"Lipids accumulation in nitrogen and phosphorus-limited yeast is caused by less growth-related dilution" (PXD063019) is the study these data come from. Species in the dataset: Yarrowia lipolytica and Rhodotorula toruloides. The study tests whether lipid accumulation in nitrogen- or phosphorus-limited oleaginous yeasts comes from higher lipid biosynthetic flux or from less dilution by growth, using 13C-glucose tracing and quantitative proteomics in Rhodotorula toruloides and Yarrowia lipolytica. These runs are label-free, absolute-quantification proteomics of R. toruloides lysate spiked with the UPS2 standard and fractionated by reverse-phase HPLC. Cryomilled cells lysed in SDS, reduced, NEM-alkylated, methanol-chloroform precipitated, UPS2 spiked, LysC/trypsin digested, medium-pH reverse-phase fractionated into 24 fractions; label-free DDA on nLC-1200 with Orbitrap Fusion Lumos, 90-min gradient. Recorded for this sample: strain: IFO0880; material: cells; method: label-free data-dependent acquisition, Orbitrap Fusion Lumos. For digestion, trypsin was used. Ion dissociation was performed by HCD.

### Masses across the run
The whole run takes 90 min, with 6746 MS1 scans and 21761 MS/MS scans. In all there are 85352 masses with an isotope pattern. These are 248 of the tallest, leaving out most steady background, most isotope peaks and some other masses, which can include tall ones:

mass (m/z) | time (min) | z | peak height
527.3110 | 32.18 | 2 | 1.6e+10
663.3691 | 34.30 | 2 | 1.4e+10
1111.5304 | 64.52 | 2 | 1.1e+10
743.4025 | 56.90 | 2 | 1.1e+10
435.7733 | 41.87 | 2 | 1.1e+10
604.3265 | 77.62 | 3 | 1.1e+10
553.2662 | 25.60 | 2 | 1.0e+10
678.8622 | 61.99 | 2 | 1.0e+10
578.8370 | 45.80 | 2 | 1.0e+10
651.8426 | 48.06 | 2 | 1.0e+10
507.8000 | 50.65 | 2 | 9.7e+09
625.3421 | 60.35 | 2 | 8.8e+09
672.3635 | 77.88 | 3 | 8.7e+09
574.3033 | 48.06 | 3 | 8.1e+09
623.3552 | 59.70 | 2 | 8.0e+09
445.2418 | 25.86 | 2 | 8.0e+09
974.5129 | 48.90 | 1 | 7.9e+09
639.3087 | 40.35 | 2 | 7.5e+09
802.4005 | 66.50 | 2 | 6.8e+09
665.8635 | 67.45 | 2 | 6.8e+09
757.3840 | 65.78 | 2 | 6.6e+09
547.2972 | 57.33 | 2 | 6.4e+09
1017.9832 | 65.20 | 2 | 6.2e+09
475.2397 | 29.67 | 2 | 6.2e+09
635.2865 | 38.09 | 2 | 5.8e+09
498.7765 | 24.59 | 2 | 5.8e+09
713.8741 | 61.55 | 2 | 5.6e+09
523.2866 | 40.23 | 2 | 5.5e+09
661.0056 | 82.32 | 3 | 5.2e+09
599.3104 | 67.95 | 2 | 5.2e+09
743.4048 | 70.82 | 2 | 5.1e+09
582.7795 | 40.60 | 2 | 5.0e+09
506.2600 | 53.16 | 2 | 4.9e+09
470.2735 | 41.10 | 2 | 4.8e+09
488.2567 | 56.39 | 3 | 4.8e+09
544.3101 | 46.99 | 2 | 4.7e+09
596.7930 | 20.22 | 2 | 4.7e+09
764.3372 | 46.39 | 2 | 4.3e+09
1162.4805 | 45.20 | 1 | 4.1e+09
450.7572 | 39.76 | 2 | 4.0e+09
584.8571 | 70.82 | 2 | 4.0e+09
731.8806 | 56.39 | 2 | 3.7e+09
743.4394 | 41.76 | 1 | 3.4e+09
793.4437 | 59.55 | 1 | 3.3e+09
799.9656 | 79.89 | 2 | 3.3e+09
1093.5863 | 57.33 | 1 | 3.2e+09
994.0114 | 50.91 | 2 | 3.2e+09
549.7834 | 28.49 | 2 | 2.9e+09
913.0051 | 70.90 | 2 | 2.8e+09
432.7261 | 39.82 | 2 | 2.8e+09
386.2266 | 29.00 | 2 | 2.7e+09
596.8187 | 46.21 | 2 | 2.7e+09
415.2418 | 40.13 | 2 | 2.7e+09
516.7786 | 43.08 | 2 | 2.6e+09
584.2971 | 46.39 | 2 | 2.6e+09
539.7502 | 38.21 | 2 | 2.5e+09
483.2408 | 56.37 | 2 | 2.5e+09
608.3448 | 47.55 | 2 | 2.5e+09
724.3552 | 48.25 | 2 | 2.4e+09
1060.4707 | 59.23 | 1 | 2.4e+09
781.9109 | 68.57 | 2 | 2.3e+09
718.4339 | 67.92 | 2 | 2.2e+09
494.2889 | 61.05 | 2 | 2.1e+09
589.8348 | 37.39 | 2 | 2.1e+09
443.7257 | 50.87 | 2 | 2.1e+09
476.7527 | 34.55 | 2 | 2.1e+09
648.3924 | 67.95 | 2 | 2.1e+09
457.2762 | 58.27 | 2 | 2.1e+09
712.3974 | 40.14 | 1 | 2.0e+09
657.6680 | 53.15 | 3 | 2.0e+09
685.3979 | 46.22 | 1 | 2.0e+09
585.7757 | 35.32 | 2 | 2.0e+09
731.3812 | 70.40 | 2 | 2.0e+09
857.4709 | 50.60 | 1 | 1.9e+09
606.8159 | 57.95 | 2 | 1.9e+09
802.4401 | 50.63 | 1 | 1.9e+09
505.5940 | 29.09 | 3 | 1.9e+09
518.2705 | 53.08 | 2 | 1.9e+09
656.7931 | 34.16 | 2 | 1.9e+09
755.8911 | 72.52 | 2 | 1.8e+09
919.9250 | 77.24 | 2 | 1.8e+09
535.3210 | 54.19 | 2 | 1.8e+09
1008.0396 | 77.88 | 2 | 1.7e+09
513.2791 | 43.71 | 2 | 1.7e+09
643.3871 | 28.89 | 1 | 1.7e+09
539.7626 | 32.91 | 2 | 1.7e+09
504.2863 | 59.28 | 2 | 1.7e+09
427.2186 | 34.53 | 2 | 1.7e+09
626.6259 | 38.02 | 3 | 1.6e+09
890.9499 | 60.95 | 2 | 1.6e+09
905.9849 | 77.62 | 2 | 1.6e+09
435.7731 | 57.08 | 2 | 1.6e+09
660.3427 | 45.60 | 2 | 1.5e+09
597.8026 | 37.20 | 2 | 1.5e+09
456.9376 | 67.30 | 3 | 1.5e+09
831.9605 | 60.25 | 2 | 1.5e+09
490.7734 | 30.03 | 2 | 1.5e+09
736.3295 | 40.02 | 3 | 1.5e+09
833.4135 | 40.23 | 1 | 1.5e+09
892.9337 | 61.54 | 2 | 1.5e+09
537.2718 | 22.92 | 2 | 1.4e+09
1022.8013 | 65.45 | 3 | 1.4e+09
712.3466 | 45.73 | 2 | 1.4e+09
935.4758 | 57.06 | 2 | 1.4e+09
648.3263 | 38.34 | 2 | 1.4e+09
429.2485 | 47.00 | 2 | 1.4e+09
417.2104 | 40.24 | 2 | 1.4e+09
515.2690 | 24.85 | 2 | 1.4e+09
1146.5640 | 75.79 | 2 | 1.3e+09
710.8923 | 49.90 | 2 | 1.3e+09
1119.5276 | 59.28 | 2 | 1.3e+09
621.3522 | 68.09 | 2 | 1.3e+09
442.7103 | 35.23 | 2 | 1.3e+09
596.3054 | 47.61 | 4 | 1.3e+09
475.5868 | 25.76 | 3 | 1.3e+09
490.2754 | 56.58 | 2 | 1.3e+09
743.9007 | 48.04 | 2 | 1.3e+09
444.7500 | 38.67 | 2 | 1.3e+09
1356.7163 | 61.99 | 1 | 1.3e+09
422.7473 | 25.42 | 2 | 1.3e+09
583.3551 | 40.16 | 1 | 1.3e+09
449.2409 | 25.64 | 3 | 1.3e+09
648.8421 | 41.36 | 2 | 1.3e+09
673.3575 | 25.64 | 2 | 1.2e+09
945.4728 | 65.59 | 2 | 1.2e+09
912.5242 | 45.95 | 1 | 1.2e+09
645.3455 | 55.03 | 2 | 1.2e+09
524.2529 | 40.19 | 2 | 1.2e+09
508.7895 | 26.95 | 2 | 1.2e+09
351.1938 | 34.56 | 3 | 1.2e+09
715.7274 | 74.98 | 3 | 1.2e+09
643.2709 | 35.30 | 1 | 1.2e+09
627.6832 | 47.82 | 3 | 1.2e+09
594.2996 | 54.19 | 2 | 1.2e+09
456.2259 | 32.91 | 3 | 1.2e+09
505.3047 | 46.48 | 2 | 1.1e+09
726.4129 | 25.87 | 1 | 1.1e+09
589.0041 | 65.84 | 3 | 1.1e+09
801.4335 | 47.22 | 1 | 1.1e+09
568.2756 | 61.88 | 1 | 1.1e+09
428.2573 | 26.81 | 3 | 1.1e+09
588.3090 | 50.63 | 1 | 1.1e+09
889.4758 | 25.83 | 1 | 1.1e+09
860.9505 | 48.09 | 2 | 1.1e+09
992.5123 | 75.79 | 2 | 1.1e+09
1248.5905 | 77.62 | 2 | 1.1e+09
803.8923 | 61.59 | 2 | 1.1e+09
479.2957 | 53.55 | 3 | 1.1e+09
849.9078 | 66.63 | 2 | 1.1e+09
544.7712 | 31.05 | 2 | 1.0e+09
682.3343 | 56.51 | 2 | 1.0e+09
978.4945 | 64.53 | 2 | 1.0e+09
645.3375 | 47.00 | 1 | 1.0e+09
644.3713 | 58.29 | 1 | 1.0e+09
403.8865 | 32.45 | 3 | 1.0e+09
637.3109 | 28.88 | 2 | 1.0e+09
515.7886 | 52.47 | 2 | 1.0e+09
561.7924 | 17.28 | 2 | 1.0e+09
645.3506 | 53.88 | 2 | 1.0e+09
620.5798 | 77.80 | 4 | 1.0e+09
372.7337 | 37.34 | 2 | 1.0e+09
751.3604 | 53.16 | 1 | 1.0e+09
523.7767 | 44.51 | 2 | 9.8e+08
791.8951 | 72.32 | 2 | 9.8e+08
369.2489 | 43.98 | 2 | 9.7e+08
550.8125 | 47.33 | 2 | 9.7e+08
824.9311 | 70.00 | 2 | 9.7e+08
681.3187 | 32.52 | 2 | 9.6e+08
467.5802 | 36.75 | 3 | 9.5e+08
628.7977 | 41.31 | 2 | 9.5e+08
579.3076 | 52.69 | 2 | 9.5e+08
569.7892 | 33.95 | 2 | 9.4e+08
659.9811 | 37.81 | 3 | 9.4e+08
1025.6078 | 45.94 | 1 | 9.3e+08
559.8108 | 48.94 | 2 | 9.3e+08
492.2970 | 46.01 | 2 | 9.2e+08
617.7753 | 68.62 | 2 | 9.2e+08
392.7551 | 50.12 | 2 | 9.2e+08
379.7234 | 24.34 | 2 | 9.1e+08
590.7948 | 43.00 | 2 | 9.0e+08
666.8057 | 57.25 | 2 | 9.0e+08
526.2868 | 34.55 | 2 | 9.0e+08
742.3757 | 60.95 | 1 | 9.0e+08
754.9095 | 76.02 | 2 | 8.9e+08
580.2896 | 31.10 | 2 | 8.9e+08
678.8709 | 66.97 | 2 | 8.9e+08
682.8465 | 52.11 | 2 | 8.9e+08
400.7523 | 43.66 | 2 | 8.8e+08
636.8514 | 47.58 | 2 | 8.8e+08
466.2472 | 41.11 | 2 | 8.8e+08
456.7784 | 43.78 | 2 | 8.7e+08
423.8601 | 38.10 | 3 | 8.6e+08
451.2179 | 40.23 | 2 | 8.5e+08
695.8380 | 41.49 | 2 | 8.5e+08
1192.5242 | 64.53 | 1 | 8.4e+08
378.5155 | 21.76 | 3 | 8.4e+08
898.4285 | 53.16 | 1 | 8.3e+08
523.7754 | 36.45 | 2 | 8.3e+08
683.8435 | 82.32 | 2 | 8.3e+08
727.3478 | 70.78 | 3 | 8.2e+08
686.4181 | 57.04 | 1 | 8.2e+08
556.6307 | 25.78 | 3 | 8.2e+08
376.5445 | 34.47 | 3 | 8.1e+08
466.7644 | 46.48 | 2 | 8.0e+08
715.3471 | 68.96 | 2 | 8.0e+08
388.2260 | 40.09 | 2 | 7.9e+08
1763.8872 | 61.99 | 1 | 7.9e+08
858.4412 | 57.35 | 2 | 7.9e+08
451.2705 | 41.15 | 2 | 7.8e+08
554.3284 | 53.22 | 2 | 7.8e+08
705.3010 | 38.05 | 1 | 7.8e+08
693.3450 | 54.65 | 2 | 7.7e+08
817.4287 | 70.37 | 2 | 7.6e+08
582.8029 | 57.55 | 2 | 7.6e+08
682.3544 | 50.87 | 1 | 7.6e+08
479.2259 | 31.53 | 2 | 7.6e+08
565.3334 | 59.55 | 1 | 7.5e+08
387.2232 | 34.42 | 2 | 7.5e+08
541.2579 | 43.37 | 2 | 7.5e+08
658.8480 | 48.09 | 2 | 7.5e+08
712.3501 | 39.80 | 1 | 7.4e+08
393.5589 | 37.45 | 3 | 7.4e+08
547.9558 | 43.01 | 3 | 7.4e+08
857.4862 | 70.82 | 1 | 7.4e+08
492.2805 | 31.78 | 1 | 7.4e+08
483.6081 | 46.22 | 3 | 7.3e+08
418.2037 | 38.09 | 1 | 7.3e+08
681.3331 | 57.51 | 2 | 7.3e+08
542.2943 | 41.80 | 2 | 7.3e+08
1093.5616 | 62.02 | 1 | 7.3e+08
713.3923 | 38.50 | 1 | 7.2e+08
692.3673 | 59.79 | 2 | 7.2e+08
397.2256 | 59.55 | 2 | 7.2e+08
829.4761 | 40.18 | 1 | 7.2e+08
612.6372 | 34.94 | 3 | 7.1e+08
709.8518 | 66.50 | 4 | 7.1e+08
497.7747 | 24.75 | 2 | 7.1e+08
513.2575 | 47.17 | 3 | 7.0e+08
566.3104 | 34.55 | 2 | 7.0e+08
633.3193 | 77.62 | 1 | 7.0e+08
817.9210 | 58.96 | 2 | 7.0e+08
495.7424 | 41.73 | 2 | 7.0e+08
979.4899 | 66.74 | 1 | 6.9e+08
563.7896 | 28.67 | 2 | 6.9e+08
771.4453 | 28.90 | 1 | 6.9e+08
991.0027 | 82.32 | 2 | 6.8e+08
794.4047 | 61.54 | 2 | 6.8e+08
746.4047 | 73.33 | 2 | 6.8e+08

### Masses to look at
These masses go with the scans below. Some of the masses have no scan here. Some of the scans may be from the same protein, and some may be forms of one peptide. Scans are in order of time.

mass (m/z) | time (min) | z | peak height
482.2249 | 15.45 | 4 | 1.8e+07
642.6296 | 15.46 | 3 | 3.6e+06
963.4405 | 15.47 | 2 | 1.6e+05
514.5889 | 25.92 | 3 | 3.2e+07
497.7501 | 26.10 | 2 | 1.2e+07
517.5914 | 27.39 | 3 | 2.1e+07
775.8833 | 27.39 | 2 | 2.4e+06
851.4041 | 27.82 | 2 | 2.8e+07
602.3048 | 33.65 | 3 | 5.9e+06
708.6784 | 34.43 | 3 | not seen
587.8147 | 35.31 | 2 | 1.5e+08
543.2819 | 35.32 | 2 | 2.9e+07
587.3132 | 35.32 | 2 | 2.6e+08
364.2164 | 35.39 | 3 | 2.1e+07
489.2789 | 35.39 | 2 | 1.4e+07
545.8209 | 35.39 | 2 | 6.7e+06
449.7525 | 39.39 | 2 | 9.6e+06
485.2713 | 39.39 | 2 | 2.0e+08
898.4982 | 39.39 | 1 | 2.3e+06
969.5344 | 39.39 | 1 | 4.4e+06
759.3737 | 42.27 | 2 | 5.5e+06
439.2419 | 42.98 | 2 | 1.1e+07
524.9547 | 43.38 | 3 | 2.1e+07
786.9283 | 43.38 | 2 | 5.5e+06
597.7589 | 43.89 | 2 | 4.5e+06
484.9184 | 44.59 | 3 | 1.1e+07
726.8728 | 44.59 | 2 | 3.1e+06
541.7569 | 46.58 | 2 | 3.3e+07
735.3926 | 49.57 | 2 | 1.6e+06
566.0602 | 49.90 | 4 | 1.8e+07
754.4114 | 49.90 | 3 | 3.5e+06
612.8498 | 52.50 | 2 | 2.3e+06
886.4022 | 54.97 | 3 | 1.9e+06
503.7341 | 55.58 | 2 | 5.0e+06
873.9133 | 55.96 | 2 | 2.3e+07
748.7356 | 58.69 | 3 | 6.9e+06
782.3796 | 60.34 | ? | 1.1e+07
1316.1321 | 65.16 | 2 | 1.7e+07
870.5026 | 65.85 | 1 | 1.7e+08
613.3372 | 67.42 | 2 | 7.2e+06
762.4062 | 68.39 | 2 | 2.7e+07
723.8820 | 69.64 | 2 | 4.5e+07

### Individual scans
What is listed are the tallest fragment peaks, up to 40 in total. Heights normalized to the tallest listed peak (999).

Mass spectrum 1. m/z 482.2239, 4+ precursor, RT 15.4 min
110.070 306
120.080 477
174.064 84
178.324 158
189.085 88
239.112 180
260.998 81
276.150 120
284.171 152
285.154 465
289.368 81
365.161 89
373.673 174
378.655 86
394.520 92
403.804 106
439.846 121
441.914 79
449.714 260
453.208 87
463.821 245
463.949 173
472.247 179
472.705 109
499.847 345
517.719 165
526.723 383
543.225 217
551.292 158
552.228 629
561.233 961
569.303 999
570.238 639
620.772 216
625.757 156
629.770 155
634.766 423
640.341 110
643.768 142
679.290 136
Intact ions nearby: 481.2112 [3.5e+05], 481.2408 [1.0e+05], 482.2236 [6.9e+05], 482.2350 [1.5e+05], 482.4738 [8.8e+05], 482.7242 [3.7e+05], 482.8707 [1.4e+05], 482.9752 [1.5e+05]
What each peak is:
y2 +HK	284.171
y4 +ST	472.247
y5 +P	569.303
y5^2	285.154
y6 +A	640.341
b2 +HT	239.112
b4 +VD	453.208
b10^2	526.723
b11^2 +S	570.238
b12^2 +F	643.768
b13^2 +A	679.290
y5-18	551.292
y5-18^2	276.150
b10-18^2	517.719
b11-18^2	561.233
b12-18^2	634.766
int ST	189.085
imm. H	110.070
imm. F	120.080
Matches: {"HTVDSSSHNSSFAPSTHK": "90%"}

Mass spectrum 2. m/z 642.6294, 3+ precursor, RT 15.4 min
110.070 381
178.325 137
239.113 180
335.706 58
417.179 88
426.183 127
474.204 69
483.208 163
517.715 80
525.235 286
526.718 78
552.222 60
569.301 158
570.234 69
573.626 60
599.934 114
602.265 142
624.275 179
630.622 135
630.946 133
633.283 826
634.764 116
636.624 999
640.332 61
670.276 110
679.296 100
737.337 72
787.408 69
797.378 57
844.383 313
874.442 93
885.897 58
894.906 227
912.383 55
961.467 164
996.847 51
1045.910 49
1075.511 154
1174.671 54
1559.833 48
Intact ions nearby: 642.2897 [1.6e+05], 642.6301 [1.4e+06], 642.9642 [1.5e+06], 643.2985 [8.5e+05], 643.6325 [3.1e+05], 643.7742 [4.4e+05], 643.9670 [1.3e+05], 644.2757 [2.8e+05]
Same neutral mass as scan 1, in a different charge state and at about the same time. The peaks in common include that scan's b2, b10^2, b11^2, b13^2, y5 and y6.
What each peak is:
y5	569.301
y6 +A	640.332
y7 +F	787.408
y8 +S	874.442
y9 +S	961.467
y10 +N	1075.511
y14^2	737.337
y16^2 +VD	844.383
y17^2 +T	894.906
b2 +HT	239.113
b8^2	426.183
b9^2 +N	483.208
b10^2 +S	526.718
b11^2 +S	570.234
b13^2 +FA	679.296
y17-18^2	885.897
b8-18^2	417.179
b9-18^2	474.204
b10-18^2	517.715
b12-18^2	634.764
b13-18^2	670.276
precursor-18^3	636.624
imm. H	110.070
Matches: {"HTVDSSSHNSSFAPSTHK": "99%"}

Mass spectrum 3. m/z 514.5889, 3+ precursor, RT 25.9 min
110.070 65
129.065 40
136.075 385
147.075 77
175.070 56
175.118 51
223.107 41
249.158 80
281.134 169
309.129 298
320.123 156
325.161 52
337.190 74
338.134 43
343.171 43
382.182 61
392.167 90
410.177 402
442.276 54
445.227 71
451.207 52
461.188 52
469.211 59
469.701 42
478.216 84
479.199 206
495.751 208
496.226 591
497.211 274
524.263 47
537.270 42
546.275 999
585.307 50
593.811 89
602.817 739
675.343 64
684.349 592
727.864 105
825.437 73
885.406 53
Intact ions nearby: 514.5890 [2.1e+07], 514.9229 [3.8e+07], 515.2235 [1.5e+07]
What each peak is:
y1 +R	175.118
y6^2	337.190
y8^2 +SE	445.227
y9^2 +T	495.751
y10^2 +T	546.275
y11^2 +L	602.817
y12^2 +Y	684.349
y13^2 +S	727.864
b2 +SS	175.070
b3 +Y	338.134
y5-17	585.307
y10-18^2	537.270
y11-18^2	593.811
y12-18^2	675.343
b3-18	320.123
a2	147.075
imm. Y	136.075
Matches: {"SSYLTTSEAPSSRR": "99%"}

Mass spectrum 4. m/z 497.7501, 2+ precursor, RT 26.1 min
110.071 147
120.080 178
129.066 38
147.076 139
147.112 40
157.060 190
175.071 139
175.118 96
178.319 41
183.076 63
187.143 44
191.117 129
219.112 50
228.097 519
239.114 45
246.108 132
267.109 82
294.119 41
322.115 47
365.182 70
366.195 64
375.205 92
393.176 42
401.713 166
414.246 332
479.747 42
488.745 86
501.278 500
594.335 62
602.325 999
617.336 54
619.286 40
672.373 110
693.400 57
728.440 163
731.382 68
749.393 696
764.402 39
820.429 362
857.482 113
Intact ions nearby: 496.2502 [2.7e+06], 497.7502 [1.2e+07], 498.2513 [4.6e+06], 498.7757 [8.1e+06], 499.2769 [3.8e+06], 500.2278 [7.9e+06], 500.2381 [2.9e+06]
What each peak is:
y1 +R	175.118
y4 +PAA	414.246
y5 +S	501.278
y6 +T	602.325
y7 +F	749.393
y8 +A	820.429
b2 +SS	175.071
b3 +A	246.108
b4 +F	393.176
y7-18	731.382
y7-18^2	366.195
y8-18^2	401.713
b2-18	157.060
b3-18	228.097
a2	147.076
a4	365.182
precursor-18^2	488.745
int AF-28	191.117
int AF	219.112
imm. F	120.080
Matches: {"SSAFTSPAAR": "99%"}

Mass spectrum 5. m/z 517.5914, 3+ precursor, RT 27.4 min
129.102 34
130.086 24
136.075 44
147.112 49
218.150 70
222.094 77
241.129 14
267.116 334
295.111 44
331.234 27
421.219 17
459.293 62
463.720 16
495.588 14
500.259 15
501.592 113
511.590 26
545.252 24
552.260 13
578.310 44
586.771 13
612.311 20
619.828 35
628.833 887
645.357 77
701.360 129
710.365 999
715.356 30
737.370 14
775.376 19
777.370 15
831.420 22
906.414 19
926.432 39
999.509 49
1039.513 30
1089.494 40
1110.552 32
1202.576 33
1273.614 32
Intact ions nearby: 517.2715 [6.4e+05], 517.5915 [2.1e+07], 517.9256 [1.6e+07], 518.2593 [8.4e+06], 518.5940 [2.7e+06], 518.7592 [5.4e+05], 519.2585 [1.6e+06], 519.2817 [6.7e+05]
What each peak is:
y1 +K	147.112
y2 +A	218.150
y3 +L	331.234
y5 +GA	459.293
y7 +GE	645.357
y9 +GE	831.420
y11 +PA	999.509
y11^2	500.259
y12^2 +R	578.310
y13^2 +T	628.833
y14^2 +Y	710.365
b2 +MY	295.111
b4 +TR	552.260
b7 +PAG	777.370
b8 +E	906.414
y1-18	129.102
y1-17	130.086
y13-18^2	619.828
y14-18^2	701.360
a2	267.116
precursor-18^3	511.590
int YTR	421.219
imm. Y	136.075
Matches: {"MYTRPAGEGEGALAK": "99%"}

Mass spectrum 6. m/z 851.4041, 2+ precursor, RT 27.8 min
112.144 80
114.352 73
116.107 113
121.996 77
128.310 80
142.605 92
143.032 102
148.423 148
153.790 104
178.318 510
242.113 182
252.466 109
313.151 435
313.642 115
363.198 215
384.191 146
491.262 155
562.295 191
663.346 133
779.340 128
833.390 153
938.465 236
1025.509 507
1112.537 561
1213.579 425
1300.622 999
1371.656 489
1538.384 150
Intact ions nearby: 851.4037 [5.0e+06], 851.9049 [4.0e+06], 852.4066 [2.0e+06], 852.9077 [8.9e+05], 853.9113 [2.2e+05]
What each peak is:
y3 +TSR	363.198
y4 +Q	491.262
y5 +A	562.295
y6 +T	663.346
y8 +FQ	938.465
y9 +S	1025.509
y10 +S	1112.537
y11 +T	1213.579
y12 +S	1300.622
y13 +A	1371.656
b3-18	242.113
b4-18	313.151
b5-18	384.191
Matches: {"SATAASTSSFQTAQTSR": "99%"}

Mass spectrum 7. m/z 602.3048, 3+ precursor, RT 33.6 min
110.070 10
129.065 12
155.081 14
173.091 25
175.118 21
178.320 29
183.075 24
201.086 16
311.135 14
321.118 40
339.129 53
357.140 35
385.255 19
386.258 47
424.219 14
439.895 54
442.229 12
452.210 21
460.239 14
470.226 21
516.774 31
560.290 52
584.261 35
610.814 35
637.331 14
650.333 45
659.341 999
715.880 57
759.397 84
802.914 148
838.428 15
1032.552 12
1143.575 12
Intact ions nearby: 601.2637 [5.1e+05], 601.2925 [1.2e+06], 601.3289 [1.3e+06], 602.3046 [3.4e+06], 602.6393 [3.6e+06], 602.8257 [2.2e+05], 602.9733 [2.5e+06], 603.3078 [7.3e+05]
What each peak is:
y1 +R	175.118
y9^2	516.774
y10^2 +S	560.290
y11^2 +T	610.814
y12^2 +P	659.341
y13^2 +L	715.880
y14^2 +S	759.397
y15^2 +S	802.914
y16^2 +A	838.428
b2 +EA	201.086
y12-18^2	650.333
b2-18	183.075
b4-18	357.140
b5-18	470.226
a2	173.091
Matches: {"EASSLPTSPSSESTLRR": "99%"}

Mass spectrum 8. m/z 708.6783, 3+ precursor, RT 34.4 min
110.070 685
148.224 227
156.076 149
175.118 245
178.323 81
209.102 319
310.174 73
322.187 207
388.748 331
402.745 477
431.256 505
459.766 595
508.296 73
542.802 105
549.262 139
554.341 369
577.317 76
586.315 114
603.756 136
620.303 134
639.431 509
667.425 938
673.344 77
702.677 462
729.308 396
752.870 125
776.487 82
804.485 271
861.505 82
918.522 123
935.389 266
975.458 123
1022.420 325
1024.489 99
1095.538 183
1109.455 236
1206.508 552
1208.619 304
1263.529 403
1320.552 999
What each peak is:
y1 +R	175.118
y5	549.262
y6 +A	620.303
y8 +C[+125.0477]S	935.389
y9 +S	1022.420
y10 +S	1109.455
y11 +P	1206.508
y11^2	603.756
y12 +G	1263.529
y13 +G	1320.552
y14^2 +H	729.308
b5	554.341
b6 +L	667.425
b7 +H	804.485
b7^2	402.745
b8 +G	861.505
b8^2	431.256
b9 +G	918.522
b9^2	459.766
b10^2 +P	508.296
b14^2	752.870
b19^2	975.458
b11-18^2	542.802
b12-18^2	586.315
a6	639.431
a7	776.487
precursor-18^3	702.677
imm. H	110.070
Matches: {"RVLGQLHGGPSSC[+125.0477]SATGTN[+0.9840]R": "95%"}

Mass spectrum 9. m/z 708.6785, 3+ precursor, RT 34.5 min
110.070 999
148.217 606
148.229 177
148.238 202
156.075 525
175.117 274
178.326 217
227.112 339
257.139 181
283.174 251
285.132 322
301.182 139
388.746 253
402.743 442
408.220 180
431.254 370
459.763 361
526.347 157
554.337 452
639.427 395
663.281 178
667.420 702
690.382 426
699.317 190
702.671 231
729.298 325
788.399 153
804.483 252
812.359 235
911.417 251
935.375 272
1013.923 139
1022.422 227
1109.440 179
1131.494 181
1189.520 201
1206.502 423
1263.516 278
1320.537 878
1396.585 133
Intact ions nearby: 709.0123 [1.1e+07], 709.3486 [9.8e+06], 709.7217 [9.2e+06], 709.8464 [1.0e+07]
Same precursor as scan 8 and at about the same time. Recurring here: scan 8's y1, y8, y9, y10, y11, y12, y13 and y14^2.
What each peak is:
y1 +R	175.117
y8	935.375
y9 +S	1022.422
y10 +S	1109.440
y11 +P	1206.502
y12 +G	1263.516
y13 +G	1320.537
y14^2 +H	729.298
b5	554.337
b6 +L	667.420
b7 +H	804.483
b7^2	402.743
b8^2 +G	431.254
b9^2 +G	459.763
b15^2	788.399
a6	639.427
precursor-18^3	702.671
imm. H	110.070
Matches: {"RVLGQLHGGPSSC[+125.0477]SATGTN[+0.9840]R": "85%"}

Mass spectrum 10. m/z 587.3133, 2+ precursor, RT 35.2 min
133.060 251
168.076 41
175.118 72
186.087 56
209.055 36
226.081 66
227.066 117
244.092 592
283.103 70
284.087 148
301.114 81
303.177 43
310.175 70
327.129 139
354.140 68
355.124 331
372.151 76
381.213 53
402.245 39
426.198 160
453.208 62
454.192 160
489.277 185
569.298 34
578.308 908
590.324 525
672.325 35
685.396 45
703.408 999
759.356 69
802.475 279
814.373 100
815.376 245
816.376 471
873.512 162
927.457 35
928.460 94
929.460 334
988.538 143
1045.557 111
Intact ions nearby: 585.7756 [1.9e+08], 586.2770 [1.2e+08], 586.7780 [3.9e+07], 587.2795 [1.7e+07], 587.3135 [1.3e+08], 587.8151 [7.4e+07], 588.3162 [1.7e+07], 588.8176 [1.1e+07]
What each peak is:
y1 +R	175.118
y2 +Q	303.177
y3 +V	402.245
y4 +S	489.277
y5 +T	590.324
y6 +L	703.408
y7 +V	802.475
y8 +A	873.512
y9 +D	988.538
y10 +G	1045.557
b2 +QG	186.087
b3 +D	301.114
b4 +A	372.151
y6-18	685.396
b2-18	168.076
b3-18	283.103
b3-17	284.087
b4-18	354.140
b4-17	355.124
b5-18	453.208
b5-17	454.192
precursor-18^2	578.308
int GDA	244.092
Matches: {"QGDAVLTSVQR": "99%"}

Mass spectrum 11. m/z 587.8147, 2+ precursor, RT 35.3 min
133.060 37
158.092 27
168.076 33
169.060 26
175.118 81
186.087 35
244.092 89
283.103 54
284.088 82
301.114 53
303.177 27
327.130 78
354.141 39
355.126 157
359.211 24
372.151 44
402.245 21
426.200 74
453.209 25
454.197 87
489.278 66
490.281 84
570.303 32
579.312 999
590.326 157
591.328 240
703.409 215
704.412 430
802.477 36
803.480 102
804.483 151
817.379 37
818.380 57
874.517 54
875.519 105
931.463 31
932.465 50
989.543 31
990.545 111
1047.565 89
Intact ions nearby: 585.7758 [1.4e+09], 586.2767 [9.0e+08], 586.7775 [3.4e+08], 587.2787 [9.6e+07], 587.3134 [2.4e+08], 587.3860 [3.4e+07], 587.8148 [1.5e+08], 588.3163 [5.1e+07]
What each peak is:
y1 +R	175.118
y2 +Q	303.177
y3 +V	402.245
y4 +S	489.278
y5 +T	590.326
y6 +L	703.409
y7 +V	802.477
b2 +QG	186.087
b3 +D	301.114
b4 +A	372.151
b2-18	168.076
b2-17	169.060
b3-18	283.103
b3-17	284.088
b4-18	354.141
b4-17	355.126
b5-18	453.209
b5-17	454.197
a2	158.092
int GDA	244.092
y5 iso1	591.328
y6 iso1	704.412
y7 iso1	803.480
Matches: {"QGDAVLTSVQR with an M+1 precursor": "99%"}

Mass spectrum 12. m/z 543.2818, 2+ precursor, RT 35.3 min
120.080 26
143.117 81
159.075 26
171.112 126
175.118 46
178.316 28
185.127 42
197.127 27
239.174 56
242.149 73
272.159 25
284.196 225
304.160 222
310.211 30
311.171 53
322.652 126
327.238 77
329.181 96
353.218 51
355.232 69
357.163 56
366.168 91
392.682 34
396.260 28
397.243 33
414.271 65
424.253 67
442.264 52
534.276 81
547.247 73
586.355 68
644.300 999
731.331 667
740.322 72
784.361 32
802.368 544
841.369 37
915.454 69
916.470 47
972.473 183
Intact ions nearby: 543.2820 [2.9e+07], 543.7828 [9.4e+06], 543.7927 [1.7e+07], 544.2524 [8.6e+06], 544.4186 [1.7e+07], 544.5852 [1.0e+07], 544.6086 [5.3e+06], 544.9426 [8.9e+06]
What each peak is:
y1 +R	175.118
y2 +E	304.160
y5 +GAD	547.247
y6 +P	644.300
y6^2	322.652
y7 +S	731.331
y7^2	366.168
y8 +A	802.368
y9 +L	915.454
y10 +G	972.473
b2 +LG	171.112
b3 +L	284.196
b4 +A	355.232
b5 +S	442.264
y7-18^2	357.163
y8-18	784.361
y8-18^2	392.682
b5-18	424.253
a2	143.117
a4	327.238
a5	414.271
precursor-18^2	534.276
int AS	159.075
int LA	185.127
int GLA	242.149
int LAS	272.159
int GLAS	329.181
Matches: {"LGLASPGADER": "99%"}

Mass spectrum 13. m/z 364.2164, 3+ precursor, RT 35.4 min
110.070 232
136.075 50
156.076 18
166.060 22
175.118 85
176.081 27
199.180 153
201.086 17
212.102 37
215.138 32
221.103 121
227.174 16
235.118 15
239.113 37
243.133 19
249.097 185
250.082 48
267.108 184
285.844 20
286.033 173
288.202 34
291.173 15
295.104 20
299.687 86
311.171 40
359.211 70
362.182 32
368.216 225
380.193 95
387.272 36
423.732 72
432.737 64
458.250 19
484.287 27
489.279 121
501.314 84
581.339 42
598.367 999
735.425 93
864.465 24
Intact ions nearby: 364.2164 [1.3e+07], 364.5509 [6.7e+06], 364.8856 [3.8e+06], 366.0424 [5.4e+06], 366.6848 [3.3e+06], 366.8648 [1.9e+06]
What each peak is:
y1 +R	175.118
y2 +L	288.202
y3 +V	387.272
y4 +N	501.314
y5 +P	598.367
y5^2	299.687
y6 +H	735.425
y6^2	368.216
y7 +E	864.465
y7^2	432.737
y8^2 +I	489.279
b2 +LI	227.174
y4-17	484.287
y5-17	581.339
y5-17^2	291.173
y7-18^2	423.732
a2	199.180
int PN	212.102
int IE-28	215.138
int HP	235.118
int EH-28	239.113
int IE	243.133
int EH-18	249.097
int EH	267.108
int PNV	311.171
int IEH-18	362.182
int IEH	380.193
imm. H	110.070
Matches: {"LIEHPNVLR": "99%"}

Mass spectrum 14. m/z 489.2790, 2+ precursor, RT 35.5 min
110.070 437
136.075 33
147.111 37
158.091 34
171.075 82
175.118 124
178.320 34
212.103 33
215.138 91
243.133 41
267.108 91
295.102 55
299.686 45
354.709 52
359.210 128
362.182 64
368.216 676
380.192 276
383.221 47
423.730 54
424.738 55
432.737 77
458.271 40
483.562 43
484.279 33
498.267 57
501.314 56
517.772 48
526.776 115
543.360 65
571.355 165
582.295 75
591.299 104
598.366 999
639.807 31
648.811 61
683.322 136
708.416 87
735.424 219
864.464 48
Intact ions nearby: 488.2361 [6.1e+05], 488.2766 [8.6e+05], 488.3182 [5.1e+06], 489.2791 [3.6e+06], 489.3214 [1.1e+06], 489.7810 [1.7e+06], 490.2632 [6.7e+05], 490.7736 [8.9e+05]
Compared with scan 13, the neutral mass is about 113.08 Da lighter. The two peak together, so the shorter may have broken off the longer in the ion source. The peaks in common include scan 13's y1, y4, y5, y5^2, y6, y6^2, y7 and y7^2.
What each peak is:
y1 +R	175.118
y4 +NVL	501.314
y5 +P	598.366
y5^2	299.686
y6 +H	735.424
y6^2	368.216
y7 +E	864.464
y7^2	432.737
b2 +IE	243.133
b3 +H	380.192
y1-17	158.091
y7-18^2	423.730
b3-18	362.182
a2	215.138
int PN	212.103
int EH	267.108
imm. H	110.070
Matches: {"IEHPNVLR": "99%"}

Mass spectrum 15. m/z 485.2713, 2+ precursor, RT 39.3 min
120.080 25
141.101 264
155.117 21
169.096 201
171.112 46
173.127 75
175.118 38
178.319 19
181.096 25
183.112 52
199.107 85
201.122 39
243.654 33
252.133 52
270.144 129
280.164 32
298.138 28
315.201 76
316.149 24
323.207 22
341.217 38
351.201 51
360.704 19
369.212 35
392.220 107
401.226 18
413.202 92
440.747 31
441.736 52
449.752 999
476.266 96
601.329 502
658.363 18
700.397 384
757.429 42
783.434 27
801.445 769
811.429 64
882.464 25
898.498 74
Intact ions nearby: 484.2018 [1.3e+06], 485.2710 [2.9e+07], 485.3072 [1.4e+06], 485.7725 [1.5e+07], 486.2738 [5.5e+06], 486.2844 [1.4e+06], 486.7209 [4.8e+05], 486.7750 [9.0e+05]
What each peak is:
y1 +R	175.118
y4^2 +PLT	243.654
y5 +D	601.329
y6 +V	700.397
y7 +T	801.445
y7^2	401.226
y8 +P	898.498
y8^2	449.752
b2 +AP	169.096
b3 +T	270.144
b4 +V	369.212
y7-18	783.434
y7-18^2	392.220
y8-18^2	440.747
b3-18	252.133
b4-18	351.201
a2	141.101
a4	341.217
precursor-18^2	476.266
int PT-28	171.112
int TV-28	173.127
int PT-18	181.096
int TV-18	183.112
int PT	199.107
int TV	201.122
int TVD-18	298.138
int TVD	316.149
int PTVD	413.202
Matches: {"APTVDPLTR": "99%"}

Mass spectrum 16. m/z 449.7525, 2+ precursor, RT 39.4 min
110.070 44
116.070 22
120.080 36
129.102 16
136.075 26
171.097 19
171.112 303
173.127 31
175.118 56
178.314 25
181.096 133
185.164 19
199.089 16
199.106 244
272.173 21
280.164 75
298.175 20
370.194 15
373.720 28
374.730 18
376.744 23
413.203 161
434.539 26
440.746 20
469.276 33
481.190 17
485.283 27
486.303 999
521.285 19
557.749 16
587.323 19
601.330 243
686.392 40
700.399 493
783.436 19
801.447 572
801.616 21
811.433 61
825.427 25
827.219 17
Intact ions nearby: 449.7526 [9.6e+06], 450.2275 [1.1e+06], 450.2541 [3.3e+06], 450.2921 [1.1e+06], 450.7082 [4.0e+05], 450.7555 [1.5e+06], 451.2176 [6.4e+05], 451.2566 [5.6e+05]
Against scan 15, this peptide measures about 71.04 Da lighter. The two peak together, so the shorter may have broken off the longer in the ion source. Recurring here: scan 15's y1, y5, y6 and y7. Shifted by that mass: that scan's b3 to 199.106 (b2 here), b4 to 298.175 (b3 here).
What each peak is:
y1 +R	175.118
y4 +PLT	486.303
y5 +D	601.330
y6 +V	700.399
y7 +T	801.447
b2 +PT	199.106
b3 +V	298.175
b4 +D	413.203
y4-17	469.276
y7-18	783.436
b2-18	181.096
b3-18	280.164
a2	171.112
precursor-18^2	440.746
Matches: {"PTVDPLTR": "99%"}

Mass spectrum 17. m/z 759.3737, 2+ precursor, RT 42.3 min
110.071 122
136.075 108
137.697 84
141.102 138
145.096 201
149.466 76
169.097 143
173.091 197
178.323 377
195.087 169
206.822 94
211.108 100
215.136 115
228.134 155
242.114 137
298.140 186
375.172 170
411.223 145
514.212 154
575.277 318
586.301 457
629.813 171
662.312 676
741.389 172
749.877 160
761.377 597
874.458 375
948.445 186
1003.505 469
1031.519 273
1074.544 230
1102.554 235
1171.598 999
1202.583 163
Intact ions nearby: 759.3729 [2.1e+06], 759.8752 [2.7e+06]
What each peak is:
y5	575.277
y6 +S	662.312
y7 +V	761.377
y8 +L	874.458
y9 +E	1003.505
y10 +A	1074.544
y11 +P	1171.598
y11^2	586.301
y12^2 +S	629.813
b2 +TA	173.091
b3-18	242.114
a2	145.096
int PA-28	141.102
int PA	169.097
int PAE	298.140
int PAEL	411.223
Matches: {"TASSPAELVSPESSR": "99%"}

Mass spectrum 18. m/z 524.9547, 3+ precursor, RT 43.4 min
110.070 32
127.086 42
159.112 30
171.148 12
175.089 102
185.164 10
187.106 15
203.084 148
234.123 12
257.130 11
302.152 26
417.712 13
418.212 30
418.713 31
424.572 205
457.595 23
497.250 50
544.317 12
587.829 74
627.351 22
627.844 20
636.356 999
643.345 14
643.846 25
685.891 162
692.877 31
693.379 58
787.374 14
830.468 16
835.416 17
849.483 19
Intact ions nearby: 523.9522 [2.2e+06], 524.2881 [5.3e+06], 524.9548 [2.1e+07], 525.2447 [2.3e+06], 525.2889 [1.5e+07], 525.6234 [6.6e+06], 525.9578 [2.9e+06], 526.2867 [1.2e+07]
What each peak is:
y8	830.468
y10^2 +TR	544.317
y11^2 +S	587.829
y12^2 +P	636.356
y12^3	424.572
y13^2 +V	685.891
y13^3	457.595
b2 +AM	203.084
b3 +V	302.152
y12-18^2	627.351
y12-17^2	627.844
a2	175.089
Matches: {"AMVPSTRPASSIISR": "90%"}

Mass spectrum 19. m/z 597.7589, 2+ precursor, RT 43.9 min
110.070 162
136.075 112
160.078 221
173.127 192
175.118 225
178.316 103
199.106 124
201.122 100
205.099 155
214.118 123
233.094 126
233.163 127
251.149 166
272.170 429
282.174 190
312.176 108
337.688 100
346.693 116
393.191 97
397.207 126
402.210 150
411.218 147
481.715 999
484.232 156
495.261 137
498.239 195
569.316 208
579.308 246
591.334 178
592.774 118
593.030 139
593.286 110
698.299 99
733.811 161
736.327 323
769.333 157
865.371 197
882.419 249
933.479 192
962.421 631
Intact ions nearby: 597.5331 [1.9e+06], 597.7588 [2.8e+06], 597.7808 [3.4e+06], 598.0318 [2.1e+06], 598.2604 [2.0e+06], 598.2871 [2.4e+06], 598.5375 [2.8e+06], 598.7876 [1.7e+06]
What each peak is:
y1 +R	175.118
y3 +MS	393.191
y6 +DLD	736.327
y7 +E	865.371
y8 +P	962.421
y8^2	481.715
b2 +MT	233.094
a2	205.099
Matches: {"MTPEDLDMSR": "99%"}

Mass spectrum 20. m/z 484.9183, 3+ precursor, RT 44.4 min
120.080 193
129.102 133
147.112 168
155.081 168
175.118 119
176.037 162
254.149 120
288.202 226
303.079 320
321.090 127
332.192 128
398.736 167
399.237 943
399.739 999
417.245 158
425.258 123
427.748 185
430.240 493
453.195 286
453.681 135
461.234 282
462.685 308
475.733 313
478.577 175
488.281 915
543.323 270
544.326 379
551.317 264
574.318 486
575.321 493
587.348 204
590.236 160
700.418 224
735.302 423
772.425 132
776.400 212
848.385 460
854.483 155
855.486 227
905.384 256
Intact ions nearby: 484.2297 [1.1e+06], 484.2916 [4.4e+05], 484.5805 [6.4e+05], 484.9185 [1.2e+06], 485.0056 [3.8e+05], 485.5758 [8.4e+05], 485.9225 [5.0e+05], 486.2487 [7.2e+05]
What each peak is:
y1 +R	175.118
y2 +L	288.202
y3 +E	417.245
y4 +A	488.281
y5 +V	587.348
y3-18	399.237
b7-18	735.302
b8-18	848.385
Matches: {"EATQHADLVAELR": "90%"}

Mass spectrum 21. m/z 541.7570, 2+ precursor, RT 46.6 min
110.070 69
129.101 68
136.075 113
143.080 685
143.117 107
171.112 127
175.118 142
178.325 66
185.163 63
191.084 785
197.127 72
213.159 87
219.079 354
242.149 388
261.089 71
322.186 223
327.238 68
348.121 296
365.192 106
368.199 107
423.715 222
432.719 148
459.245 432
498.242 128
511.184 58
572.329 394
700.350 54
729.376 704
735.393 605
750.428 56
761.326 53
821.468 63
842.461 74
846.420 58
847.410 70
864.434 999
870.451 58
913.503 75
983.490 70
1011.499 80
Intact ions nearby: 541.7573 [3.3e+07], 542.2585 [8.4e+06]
What each peak is:
y1 +R	175.118
y2 +F	322.186
y3 +H	459.245
y4 +L	572.329
y5 +Y	735.393
y5^2	368.199
y6 +E	864.434
y6^2	432.719
y7^2 +M	498.242
b2 +SM	219.079
b3 +E	348.121
b4 +Y	511.184
b6 +LH	761.326
y6-18	846.420
y6-17	847.410
y6-18^2	423.715
a2	191.084
int ME	261.089
imm. H	110.070
imm. Y	136.075
Matches: {"SMEYLHFR": "99%"}

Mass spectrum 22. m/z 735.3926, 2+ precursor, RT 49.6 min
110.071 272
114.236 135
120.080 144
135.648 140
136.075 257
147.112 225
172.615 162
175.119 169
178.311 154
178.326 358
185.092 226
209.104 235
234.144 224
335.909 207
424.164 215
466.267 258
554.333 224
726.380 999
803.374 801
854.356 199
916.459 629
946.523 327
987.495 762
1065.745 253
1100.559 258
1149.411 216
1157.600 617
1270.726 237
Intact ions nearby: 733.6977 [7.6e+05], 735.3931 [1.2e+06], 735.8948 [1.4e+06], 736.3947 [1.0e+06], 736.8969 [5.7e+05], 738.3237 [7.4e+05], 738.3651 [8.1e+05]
What each peak is:
y1 +R	175.119
y9	803.374
y10 +I	916.459
y11 +A	987.495
y13 +GL	1157.600
b6	554.333
b5-17	466.267
Matches: {"QALGLAISGANANGGR": "90%"}

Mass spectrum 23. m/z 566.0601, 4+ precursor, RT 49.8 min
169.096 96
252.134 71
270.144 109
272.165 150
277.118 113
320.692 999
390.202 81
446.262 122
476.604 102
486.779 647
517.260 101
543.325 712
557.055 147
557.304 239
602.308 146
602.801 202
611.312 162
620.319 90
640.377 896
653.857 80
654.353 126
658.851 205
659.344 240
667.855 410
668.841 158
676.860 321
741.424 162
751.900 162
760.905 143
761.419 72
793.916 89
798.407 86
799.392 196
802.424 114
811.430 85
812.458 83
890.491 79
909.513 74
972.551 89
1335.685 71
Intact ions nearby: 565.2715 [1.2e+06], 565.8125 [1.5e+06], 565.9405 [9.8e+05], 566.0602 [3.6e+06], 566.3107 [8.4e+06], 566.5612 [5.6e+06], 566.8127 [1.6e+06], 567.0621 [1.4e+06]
What each peak is:
y5	543.325
y5^2	272.165
y6 +P	640.377
y6^2	320.692
y7 +T	741.424
y8 +A	812.458
y9 +P	909.513
b12^2	620.319
b13^2 +L	676.860
b15^2 +PA	760.905
b16^2 +T	811.430
b3-17^2	169.096
b7-18	798.407
b7-17	799.392
b12-18^2	611.312
b13-17	1335.685
b13-18^2	667.855
b15-18^2	751.900
b16-18^2	802.424
int PAT-18	252.134
int PAT	270.144
Matches: {"QPKPPMHPPAASLPATPPASIR": "90%"}

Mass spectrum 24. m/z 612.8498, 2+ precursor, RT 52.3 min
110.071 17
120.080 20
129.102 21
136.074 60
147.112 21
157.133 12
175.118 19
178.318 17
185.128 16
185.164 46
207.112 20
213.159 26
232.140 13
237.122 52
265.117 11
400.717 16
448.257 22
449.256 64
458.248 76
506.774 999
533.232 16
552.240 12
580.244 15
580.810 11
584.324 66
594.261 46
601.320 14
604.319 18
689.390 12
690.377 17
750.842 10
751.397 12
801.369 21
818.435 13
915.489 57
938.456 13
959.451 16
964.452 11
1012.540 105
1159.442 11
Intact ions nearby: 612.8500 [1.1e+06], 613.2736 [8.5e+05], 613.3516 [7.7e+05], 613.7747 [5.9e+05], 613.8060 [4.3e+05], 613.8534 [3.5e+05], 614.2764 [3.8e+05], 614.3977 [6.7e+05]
What each peak is:
y1 +R	175.118
y6	690.377
y7 +Q	818.435
y8 +P	915.489
y8^2	458.248
y9 +P	1012.540
y9^2	506.774
b2 +VL	213.159
y7-18^2	400.717
a2	185.164
Matches: {"VLPPQSDLLSR": "99%"}

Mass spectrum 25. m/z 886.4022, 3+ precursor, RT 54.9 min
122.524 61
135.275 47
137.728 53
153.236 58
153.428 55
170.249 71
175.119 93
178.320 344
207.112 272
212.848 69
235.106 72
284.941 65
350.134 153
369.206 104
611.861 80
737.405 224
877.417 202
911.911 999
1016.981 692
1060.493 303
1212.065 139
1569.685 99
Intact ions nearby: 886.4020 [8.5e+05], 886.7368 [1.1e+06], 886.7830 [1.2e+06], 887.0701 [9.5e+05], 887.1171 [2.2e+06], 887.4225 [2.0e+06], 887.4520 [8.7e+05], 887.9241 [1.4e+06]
What each peak is:
y1 +R	175.119
y7	737.405
y7^2	369.206
y14	1569.685
y17^2 +PGV	911.911
y19^2 +PL	1016.981
y20^2 +S	1060.493
b2 +SF	235.106
b3 +D	350.134
a2	207.112
Matches: {"SFDSTSPLPGVQEEDDSEPAGSLHR": "90%"}

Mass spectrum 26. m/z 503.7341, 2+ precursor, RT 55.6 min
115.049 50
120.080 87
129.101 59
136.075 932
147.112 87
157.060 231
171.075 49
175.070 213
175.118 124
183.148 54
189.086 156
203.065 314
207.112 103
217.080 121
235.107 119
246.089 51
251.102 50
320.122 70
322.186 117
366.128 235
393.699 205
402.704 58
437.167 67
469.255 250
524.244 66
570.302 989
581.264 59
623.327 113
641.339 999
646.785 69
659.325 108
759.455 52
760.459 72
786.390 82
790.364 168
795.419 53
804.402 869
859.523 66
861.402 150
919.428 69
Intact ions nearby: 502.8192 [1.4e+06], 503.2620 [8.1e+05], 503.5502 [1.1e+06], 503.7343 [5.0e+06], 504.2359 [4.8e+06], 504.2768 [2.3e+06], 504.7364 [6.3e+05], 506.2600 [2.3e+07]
What each peak is:
y1 +R	175.118
y2 +F	322.186
y3 +F	469.255
y4 +T	570.302
y5 +A	641.339
y6 +Y	804.402
y6^2	402.704
y7 +D	919.428
b2 +SD	203.065
b3 +Y	366.128
b4 +A	437.167
y5-18	623.327
y6-18	786.390
y6-18^2	393.699
a2	175.070
int YA-28	207.112
int YA	235.107
imm. F	120.080
imm. Y	136.075
Matches: {"SDYATFFR": "99%"}

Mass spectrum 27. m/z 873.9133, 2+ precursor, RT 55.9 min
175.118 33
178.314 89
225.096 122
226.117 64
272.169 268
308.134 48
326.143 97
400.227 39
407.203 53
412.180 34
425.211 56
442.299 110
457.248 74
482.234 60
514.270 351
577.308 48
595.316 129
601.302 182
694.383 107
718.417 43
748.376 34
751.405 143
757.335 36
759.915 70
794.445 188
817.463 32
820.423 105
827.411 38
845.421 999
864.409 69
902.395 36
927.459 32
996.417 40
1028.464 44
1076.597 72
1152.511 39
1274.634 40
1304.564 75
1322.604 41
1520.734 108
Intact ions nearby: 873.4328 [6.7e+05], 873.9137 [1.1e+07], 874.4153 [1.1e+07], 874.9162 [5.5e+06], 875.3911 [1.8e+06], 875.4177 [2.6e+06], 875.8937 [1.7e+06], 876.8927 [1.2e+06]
What each peak is:
y1 +R	175.118
y2 +P	272.169
y3 +Q	400.227
y4 +G	457.248
y5 +G	514.270
y6 +S	601.302
y7 +F	748.376
y8 +P	845.421
y9 +C[+47.9847]	996.417
y11 +VG	1152.511
y13 +GI	1322.604
b2 +SH	225.096
b3 +T	326.143
b4 +V	425.211
b5 +G	482.234
b6 +I	595.316
b7 +V	694.383
b8 +G	751.405
b9 +C[+47.9847]	902.395
y8-18	827.411
b3-18	308.134
b4-18	407.203
b6-18	577.308
int QP	226.117
Matches: {"SHTVGIVGC[+47.9847]PFSGGQPR": "90%"}

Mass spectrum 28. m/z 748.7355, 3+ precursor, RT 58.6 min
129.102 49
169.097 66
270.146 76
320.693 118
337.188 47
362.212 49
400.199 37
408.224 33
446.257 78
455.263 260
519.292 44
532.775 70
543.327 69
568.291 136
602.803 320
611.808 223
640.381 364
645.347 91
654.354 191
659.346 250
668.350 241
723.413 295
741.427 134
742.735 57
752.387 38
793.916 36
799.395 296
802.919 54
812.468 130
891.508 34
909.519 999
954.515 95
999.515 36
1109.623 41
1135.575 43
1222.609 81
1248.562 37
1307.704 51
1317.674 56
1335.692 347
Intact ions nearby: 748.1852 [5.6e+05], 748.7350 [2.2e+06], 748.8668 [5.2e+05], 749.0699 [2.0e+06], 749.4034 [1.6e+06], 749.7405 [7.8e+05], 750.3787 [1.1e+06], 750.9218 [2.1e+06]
Relative to scan 23, the neutral mass is about 17.03 Da lighter. The peaks in common include scan 23's y5, y6, y6^2, y7, y8 and y9. Moved by the same mass, divided by the ion's charge: scan 23's b12^2 to 611.808, b13^2 to 668.350, b16^2 to 802.919.
What each peak is:
y5	543.327
y6 +P	640.381
y6^2	320.693
y7 +T	741.427
y8 +A	812.468
y9 +P	909.519
y9^2	455.263
y15^2	723.413
y19^2	954.515
b3 +[-17.0265]-QPK	337.188
b3^2	169.097
b7	799.395
b7^2	400.199
b10^2 +PPA	532.775
b11 +A	1135.575
b11^2	568.291
b12 +S	1222.609
b12^2	611.808
b13 +L	1335.692
b13^2	668.350
b16^2 +PAT	802.919
y7-18^2	362.212
y9-18	891.508
y9-18^2	446.257
b12-18^2	602.803
b13-18	1317.674
b13-18^2	659.346
b16-18^2	793.916
a13	1307.704
precursor-18^3	742.735
int PAT	270.146
Matches: {"[-17.0265]-QPKPPMHPPAASLPATPPASIR": "90%"}

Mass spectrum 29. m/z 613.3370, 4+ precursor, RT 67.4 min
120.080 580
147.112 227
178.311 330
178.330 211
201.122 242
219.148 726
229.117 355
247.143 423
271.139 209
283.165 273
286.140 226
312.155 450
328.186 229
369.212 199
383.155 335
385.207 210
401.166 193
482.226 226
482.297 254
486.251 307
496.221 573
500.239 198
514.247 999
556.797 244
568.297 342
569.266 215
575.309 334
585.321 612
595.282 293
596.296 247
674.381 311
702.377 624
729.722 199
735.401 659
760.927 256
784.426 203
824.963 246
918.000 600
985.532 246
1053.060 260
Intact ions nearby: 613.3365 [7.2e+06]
What each peak is:
y1 +K	147.112
y14^2	760.927
y15^2 +Q	824.963
y16^2 +W	918.000
y19^2 +NGV	1053.060
y19^3	702.377
y20^3 +V	735.401
y21^3 +F	784.426
b2 +VF	247.143
a2	219.148
int VNG	271.139
imm. F	120.080
Matches: {"VFVNGVWQGVHRDPAQLVSTIK": "90%"}

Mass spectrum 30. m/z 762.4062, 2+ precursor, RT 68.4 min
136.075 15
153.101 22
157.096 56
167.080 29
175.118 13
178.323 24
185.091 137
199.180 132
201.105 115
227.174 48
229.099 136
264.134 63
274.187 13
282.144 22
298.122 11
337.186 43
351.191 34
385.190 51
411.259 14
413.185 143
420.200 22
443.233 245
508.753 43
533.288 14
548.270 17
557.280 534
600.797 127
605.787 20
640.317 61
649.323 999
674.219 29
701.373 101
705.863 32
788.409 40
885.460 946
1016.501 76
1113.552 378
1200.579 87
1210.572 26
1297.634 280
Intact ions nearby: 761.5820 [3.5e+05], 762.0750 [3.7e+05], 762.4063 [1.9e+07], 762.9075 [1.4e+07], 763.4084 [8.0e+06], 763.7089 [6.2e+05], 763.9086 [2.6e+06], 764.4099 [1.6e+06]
What each peak is:
y1 +R	175.118
y4 +GGM	420.200
y5 +L	533.288
y7 +PA	701.373
y7^2	351.191
y8 +S	788.409
y9 +P	885.460
y9^2	443.233
y10 +M	1016.501
y10^2	508.753
y11 +P	1113.552
y11^2	557.280
y12 +S	1200.579
y12^2	600.797
y13 +P	1297.634
y13^2	649.323
y14^2 +I	705.863
b2 +LI	227.174
b4 +PS	411.259
y11-18^2	548.270
y13-18^2	640.317
a2	199.180
int PS-28	157.096
int PS-18	167.080
int PS	185.091
int PM-28	201.105
int PM	229.099
int PSP-18	264.134
int PSP	282.144
int PSPM	413.185
Matches: {"LIPSPMPSPALGGMR": "99%"}

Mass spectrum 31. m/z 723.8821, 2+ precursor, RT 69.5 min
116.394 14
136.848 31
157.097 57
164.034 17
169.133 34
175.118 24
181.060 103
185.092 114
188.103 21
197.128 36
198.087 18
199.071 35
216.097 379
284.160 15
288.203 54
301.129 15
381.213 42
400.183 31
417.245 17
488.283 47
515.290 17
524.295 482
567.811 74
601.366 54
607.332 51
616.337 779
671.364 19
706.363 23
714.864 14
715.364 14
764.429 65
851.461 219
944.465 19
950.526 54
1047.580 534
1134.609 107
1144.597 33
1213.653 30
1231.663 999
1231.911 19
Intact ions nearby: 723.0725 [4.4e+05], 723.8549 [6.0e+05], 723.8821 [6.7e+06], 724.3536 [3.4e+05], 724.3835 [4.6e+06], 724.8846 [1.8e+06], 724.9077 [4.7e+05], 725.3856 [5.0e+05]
What each peak is:
y1 +R	175.118
y2 +I	288.203
y3 +E	417.245
y4 +A	488.283
y5 +L	601.366
y6 +Y	764.429
y7 +S	851.461
y8 +V	950.526
y9 +P	1047.580
y9^2	524.295
y10 +S	1134.609
y10^2	567.811
y11 +P	1231.663
y11^2	616.337
b2 +SQ	216.097
b4 +PS	400.183
y9-18^2	515.290
y11-18	1213.653
y11-18^2	607.332
y12-18^2	671.364
b2-18	198.087
b2-17	199.071
a2	188.103
precursor-17^2	715.364
int PS-28	157.097
int PV-28	169.133
int PS	185.092
int PV	197.128
int SPV	284.160
int PSPV	381.213
Matches: {"SQPSPVSYLAEIR": "99%"}

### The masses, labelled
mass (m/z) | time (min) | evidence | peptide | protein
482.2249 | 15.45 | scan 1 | HTVDSSSHNSSFAPSTHK | BY PROTMAP: gi|342321675|gb|EGU13607.1| Proteophosphoglycan ppg4 [Rhodotorula glutinis ATCC 204091] (A0A0K3CGN1)
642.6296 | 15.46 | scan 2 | HTVDSSSHNSSFAPSTHK | BY PROTMAP: gi|342321675|gb|EGU13607.1| Proteophosphoglycan ppg4 [Rhodotorula glutinis ATCC 204091] (A0A0K3CGN1)
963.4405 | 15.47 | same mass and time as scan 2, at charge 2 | HTVDSSSHNSSFAPSTHK | BY PROTMAP: gi|342321675|gb|EGU13607.1| Proteophosphoglycan ppg4 [Rhodotorula glutinis ATCC 204091] (A0A0K3CGN1)
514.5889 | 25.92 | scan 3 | SSYLTTSEAPSSRR | GAF domain-containing protein (A0A0K3CAH2)
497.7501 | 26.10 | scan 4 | SSAFTSPAAR | BY PROTMAP: gi|647400045|emb|CDR45150.1| RHTO0S10e05556g1_1 [Rhodosporidium toruloides] (A0A0K3CJP9)
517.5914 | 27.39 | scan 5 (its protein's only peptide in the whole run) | MYTRPAGEGEGALAK | Uncharacterized protein (A0A2T0AC90) (rests on one peptide)
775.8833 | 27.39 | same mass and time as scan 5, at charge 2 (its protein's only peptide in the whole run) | MYTRPAGEGEGALAK | Uncharacterized protein (A0A2T0AC90) (rests on one peptide)
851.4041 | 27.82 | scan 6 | SATAASTSSFQTAQTSR | GAF domain-containing protein (A0A0K3CAH2)
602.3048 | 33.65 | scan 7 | EASSLPTSPSSESTLRR | FGENESH: predicted gene_2.1 protein (A0A0K3CCS8)
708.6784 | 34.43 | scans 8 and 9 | RVLGQLHGGPSSC[+125.0477]SATGTN[+0.9840]R | Protease 1 (P15636) of Achromobacter lyticus, a contaminant
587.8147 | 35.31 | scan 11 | QGDAVLTSVQR with an M+1 precursor | RHTO0S16e00584g1_1 (A0A061BM21)
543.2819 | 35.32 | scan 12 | LGLASPGADER | BY PROTMAP: gi|647400045|emb|CDR45150.1| RHTO0S10e05556g1_1 [Rhodosporidium toruloides] (A0A0K3CJP9)
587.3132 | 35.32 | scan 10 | QGDAVLTSVQR | RHTO0S16e00584g1_1 (A0A061BM21)
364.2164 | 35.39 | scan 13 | LIEHPNVLR | non-specific serine/threonine protein kinase (A0A0K3CKC1)
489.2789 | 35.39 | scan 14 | IEHPNVLR | non-specific serine/threonine protein kinase (A0A0K3CKC1)
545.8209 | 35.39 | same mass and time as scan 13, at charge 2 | LIEHPNVLR | non-specific serine/threonine protein kinase (A0A0K3CKC1)
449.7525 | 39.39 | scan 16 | PTVDPLTR | GAF domain-containing protein (A0A0K3CAH2)
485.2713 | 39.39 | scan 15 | APTVDPLTR | GAF domain-containing protein (A0A0K3CAH2)
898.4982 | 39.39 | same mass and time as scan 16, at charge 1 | PTVDPLTR | GAF domain-containing protein (A0A0K3CAH2)
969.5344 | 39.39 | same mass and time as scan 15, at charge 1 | APTVDPLTR | GAF domain-containing protein (A0A0K3CAH2)
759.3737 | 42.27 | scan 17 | TASSPAELVSPESSR | Uncharacterized protein (A0A2T0A272)
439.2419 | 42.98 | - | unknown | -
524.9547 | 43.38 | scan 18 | AMVPSTRPASSIISR | BY PROTMAP: gi|342321675|gb|EGU13607.1| Proteophosphoglycan ppg4 [Rhodotorula glutinis ATCC 204091] (A0A0K3CGN1)
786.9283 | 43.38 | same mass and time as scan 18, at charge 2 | AMVPSTRPASSIISR | BY PROTMAP: gi|342321675|gb|EGU13607.1| Proteophosphoglycan ppg4 [Rhodotorula glutinis ATCC 204091] (A0A0K3CGN1)
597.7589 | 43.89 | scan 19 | MTPEDLDMSR | DNA-directed RNA polymerase subunit beta (A0A0K3CF98)
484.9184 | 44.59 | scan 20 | EATQHADLVAELR | FGENESH: predicted gene_2.1 protein (A0A0K3CCS8)
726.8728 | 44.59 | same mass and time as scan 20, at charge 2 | EATQHADLVAELR | FGENESH: predicted gene_2.1 protein (A0A0K3CCS8)
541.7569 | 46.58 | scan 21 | SMEYLHFR | DNA-directed RNA polymerase subunit beta (A0A0K3CF98)
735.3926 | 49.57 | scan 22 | QALGLAISGANANGGR | non-specific serine/threonine protein kinase (A0A0K3CKC1)
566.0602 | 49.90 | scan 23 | QPKPPMHPPAASLPATPPASIR | GAF domain-containing protein (A0A0K3CAH2)
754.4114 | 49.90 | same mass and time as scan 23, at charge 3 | QPKPPMHPPAASLPATPPASIR | GAF domain-containing protein (A0A0K3CAH2)
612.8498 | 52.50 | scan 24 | VLPPQSDLLSR | RHTO0S16e00584g1_1 (A0A061BM21)
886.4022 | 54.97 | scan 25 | SFDSTSPLPGVQEEDDSEPAGSLHR | Uncharacterized protein (A0A2T0A272)
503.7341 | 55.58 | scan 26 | SDYATFFR | RHTO0S16e00584g1_1 (A0A061BM21)
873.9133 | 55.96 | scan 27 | SHTVGIVGC[+47.9847]PFSGGQPR | Arginase (A0A061ARP5)
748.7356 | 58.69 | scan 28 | [-17.0265]-QPKPPMHPPAASLPATPPASIR | GAF domain-containing protein (A0A0K3CAH2)
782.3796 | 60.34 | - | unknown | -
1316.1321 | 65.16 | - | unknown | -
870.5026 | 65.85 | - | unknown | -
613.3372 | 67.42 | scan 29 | VFVNGVWQGVHRDPAQLVSTIK | DNA-directed RNA polymerase subunit beta (A0A0K3CF98)
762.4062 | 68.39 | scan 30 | LIPSPMPSPALGGMR | non-specific serine/threonine protein kinase (A0A0K3CKC1)
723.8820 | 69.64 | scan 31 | SQPSPVSYLAEIR | DNA-directed RNA polymerase subunit beta (A0A0K3CF98)

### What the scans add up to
- Scans 1, 2 and 18: 2 peptides of BY PROTMAP: gi|342321675|gb|EGU13607.1| Proteophosphoglycan ppg4 [Rhodotorula glutinis ATCC 204091] (FGENESH: predicted gene_3.618, A0A0K3CGN1). These scans cover residues 390-422 of its 804 residues.
- Scans 3, 6, 15, 16, 23 and 28: 5 peptides of GAF domain-containing protein (FGENESH: predicted gene_2.570, A0A0K3CAH2). These scans cover residues 53-69, 76-84, 218-231 and 473-494 of its 686 residues.
- Scans 4 and 12: 2 peptides of BY PROTMAP: gi|647400045|emb|CDR45150.1| RHTO0S10e05556g1_1 [Rhodosporidium toruloides] (FGENESH: predicted gene_6.174, A0A0K3CJP9). These scans cover residues 238-248 and 1079-1088 of its 2133 residues.
- Scans 7 and 20: 2 peptides of FGENESH: predicted gene_2.1 protein (FGENESH: predicted gene_2.1, A0A0K3CCS8). These scans cover residues 798-810 and 915-931 of its 1085 residues.
- Scans 10, 11, 24 and 26: 3 peptides of RHTO0S16e00584g1_1 (RHTO0S_16e00584g, A0A061BM21). These scans cover residues 67-77, 271-278 and 378-388 of its 394 residues.
- Scans 13, 14, 22 and 30: 4 peptides of non-specific serine/threonine protein kinase (FGENESH: predicted gene_9.87, A0A0K3CKC1). These scans cover residues 113-121, 821-836 and 1076-1090 of its 1095 residues.
- Scans 17 and 25: 2 peptides of Uncharacterized protein (AAT19DRAFT_9445, A0A2T0A272). These scans cover residues 159-173 and 193-217 of its 744 residues.
- Scans 19, 21, 29 and 31: 4 peptides of DNA-directed RNA polymerase subunit beta (FGENESH: predicted gene_5.606, A0A0K3CF98). These scans cover residues 253-265, 604-625, 720-729 and 830-837 of its 1254 residues.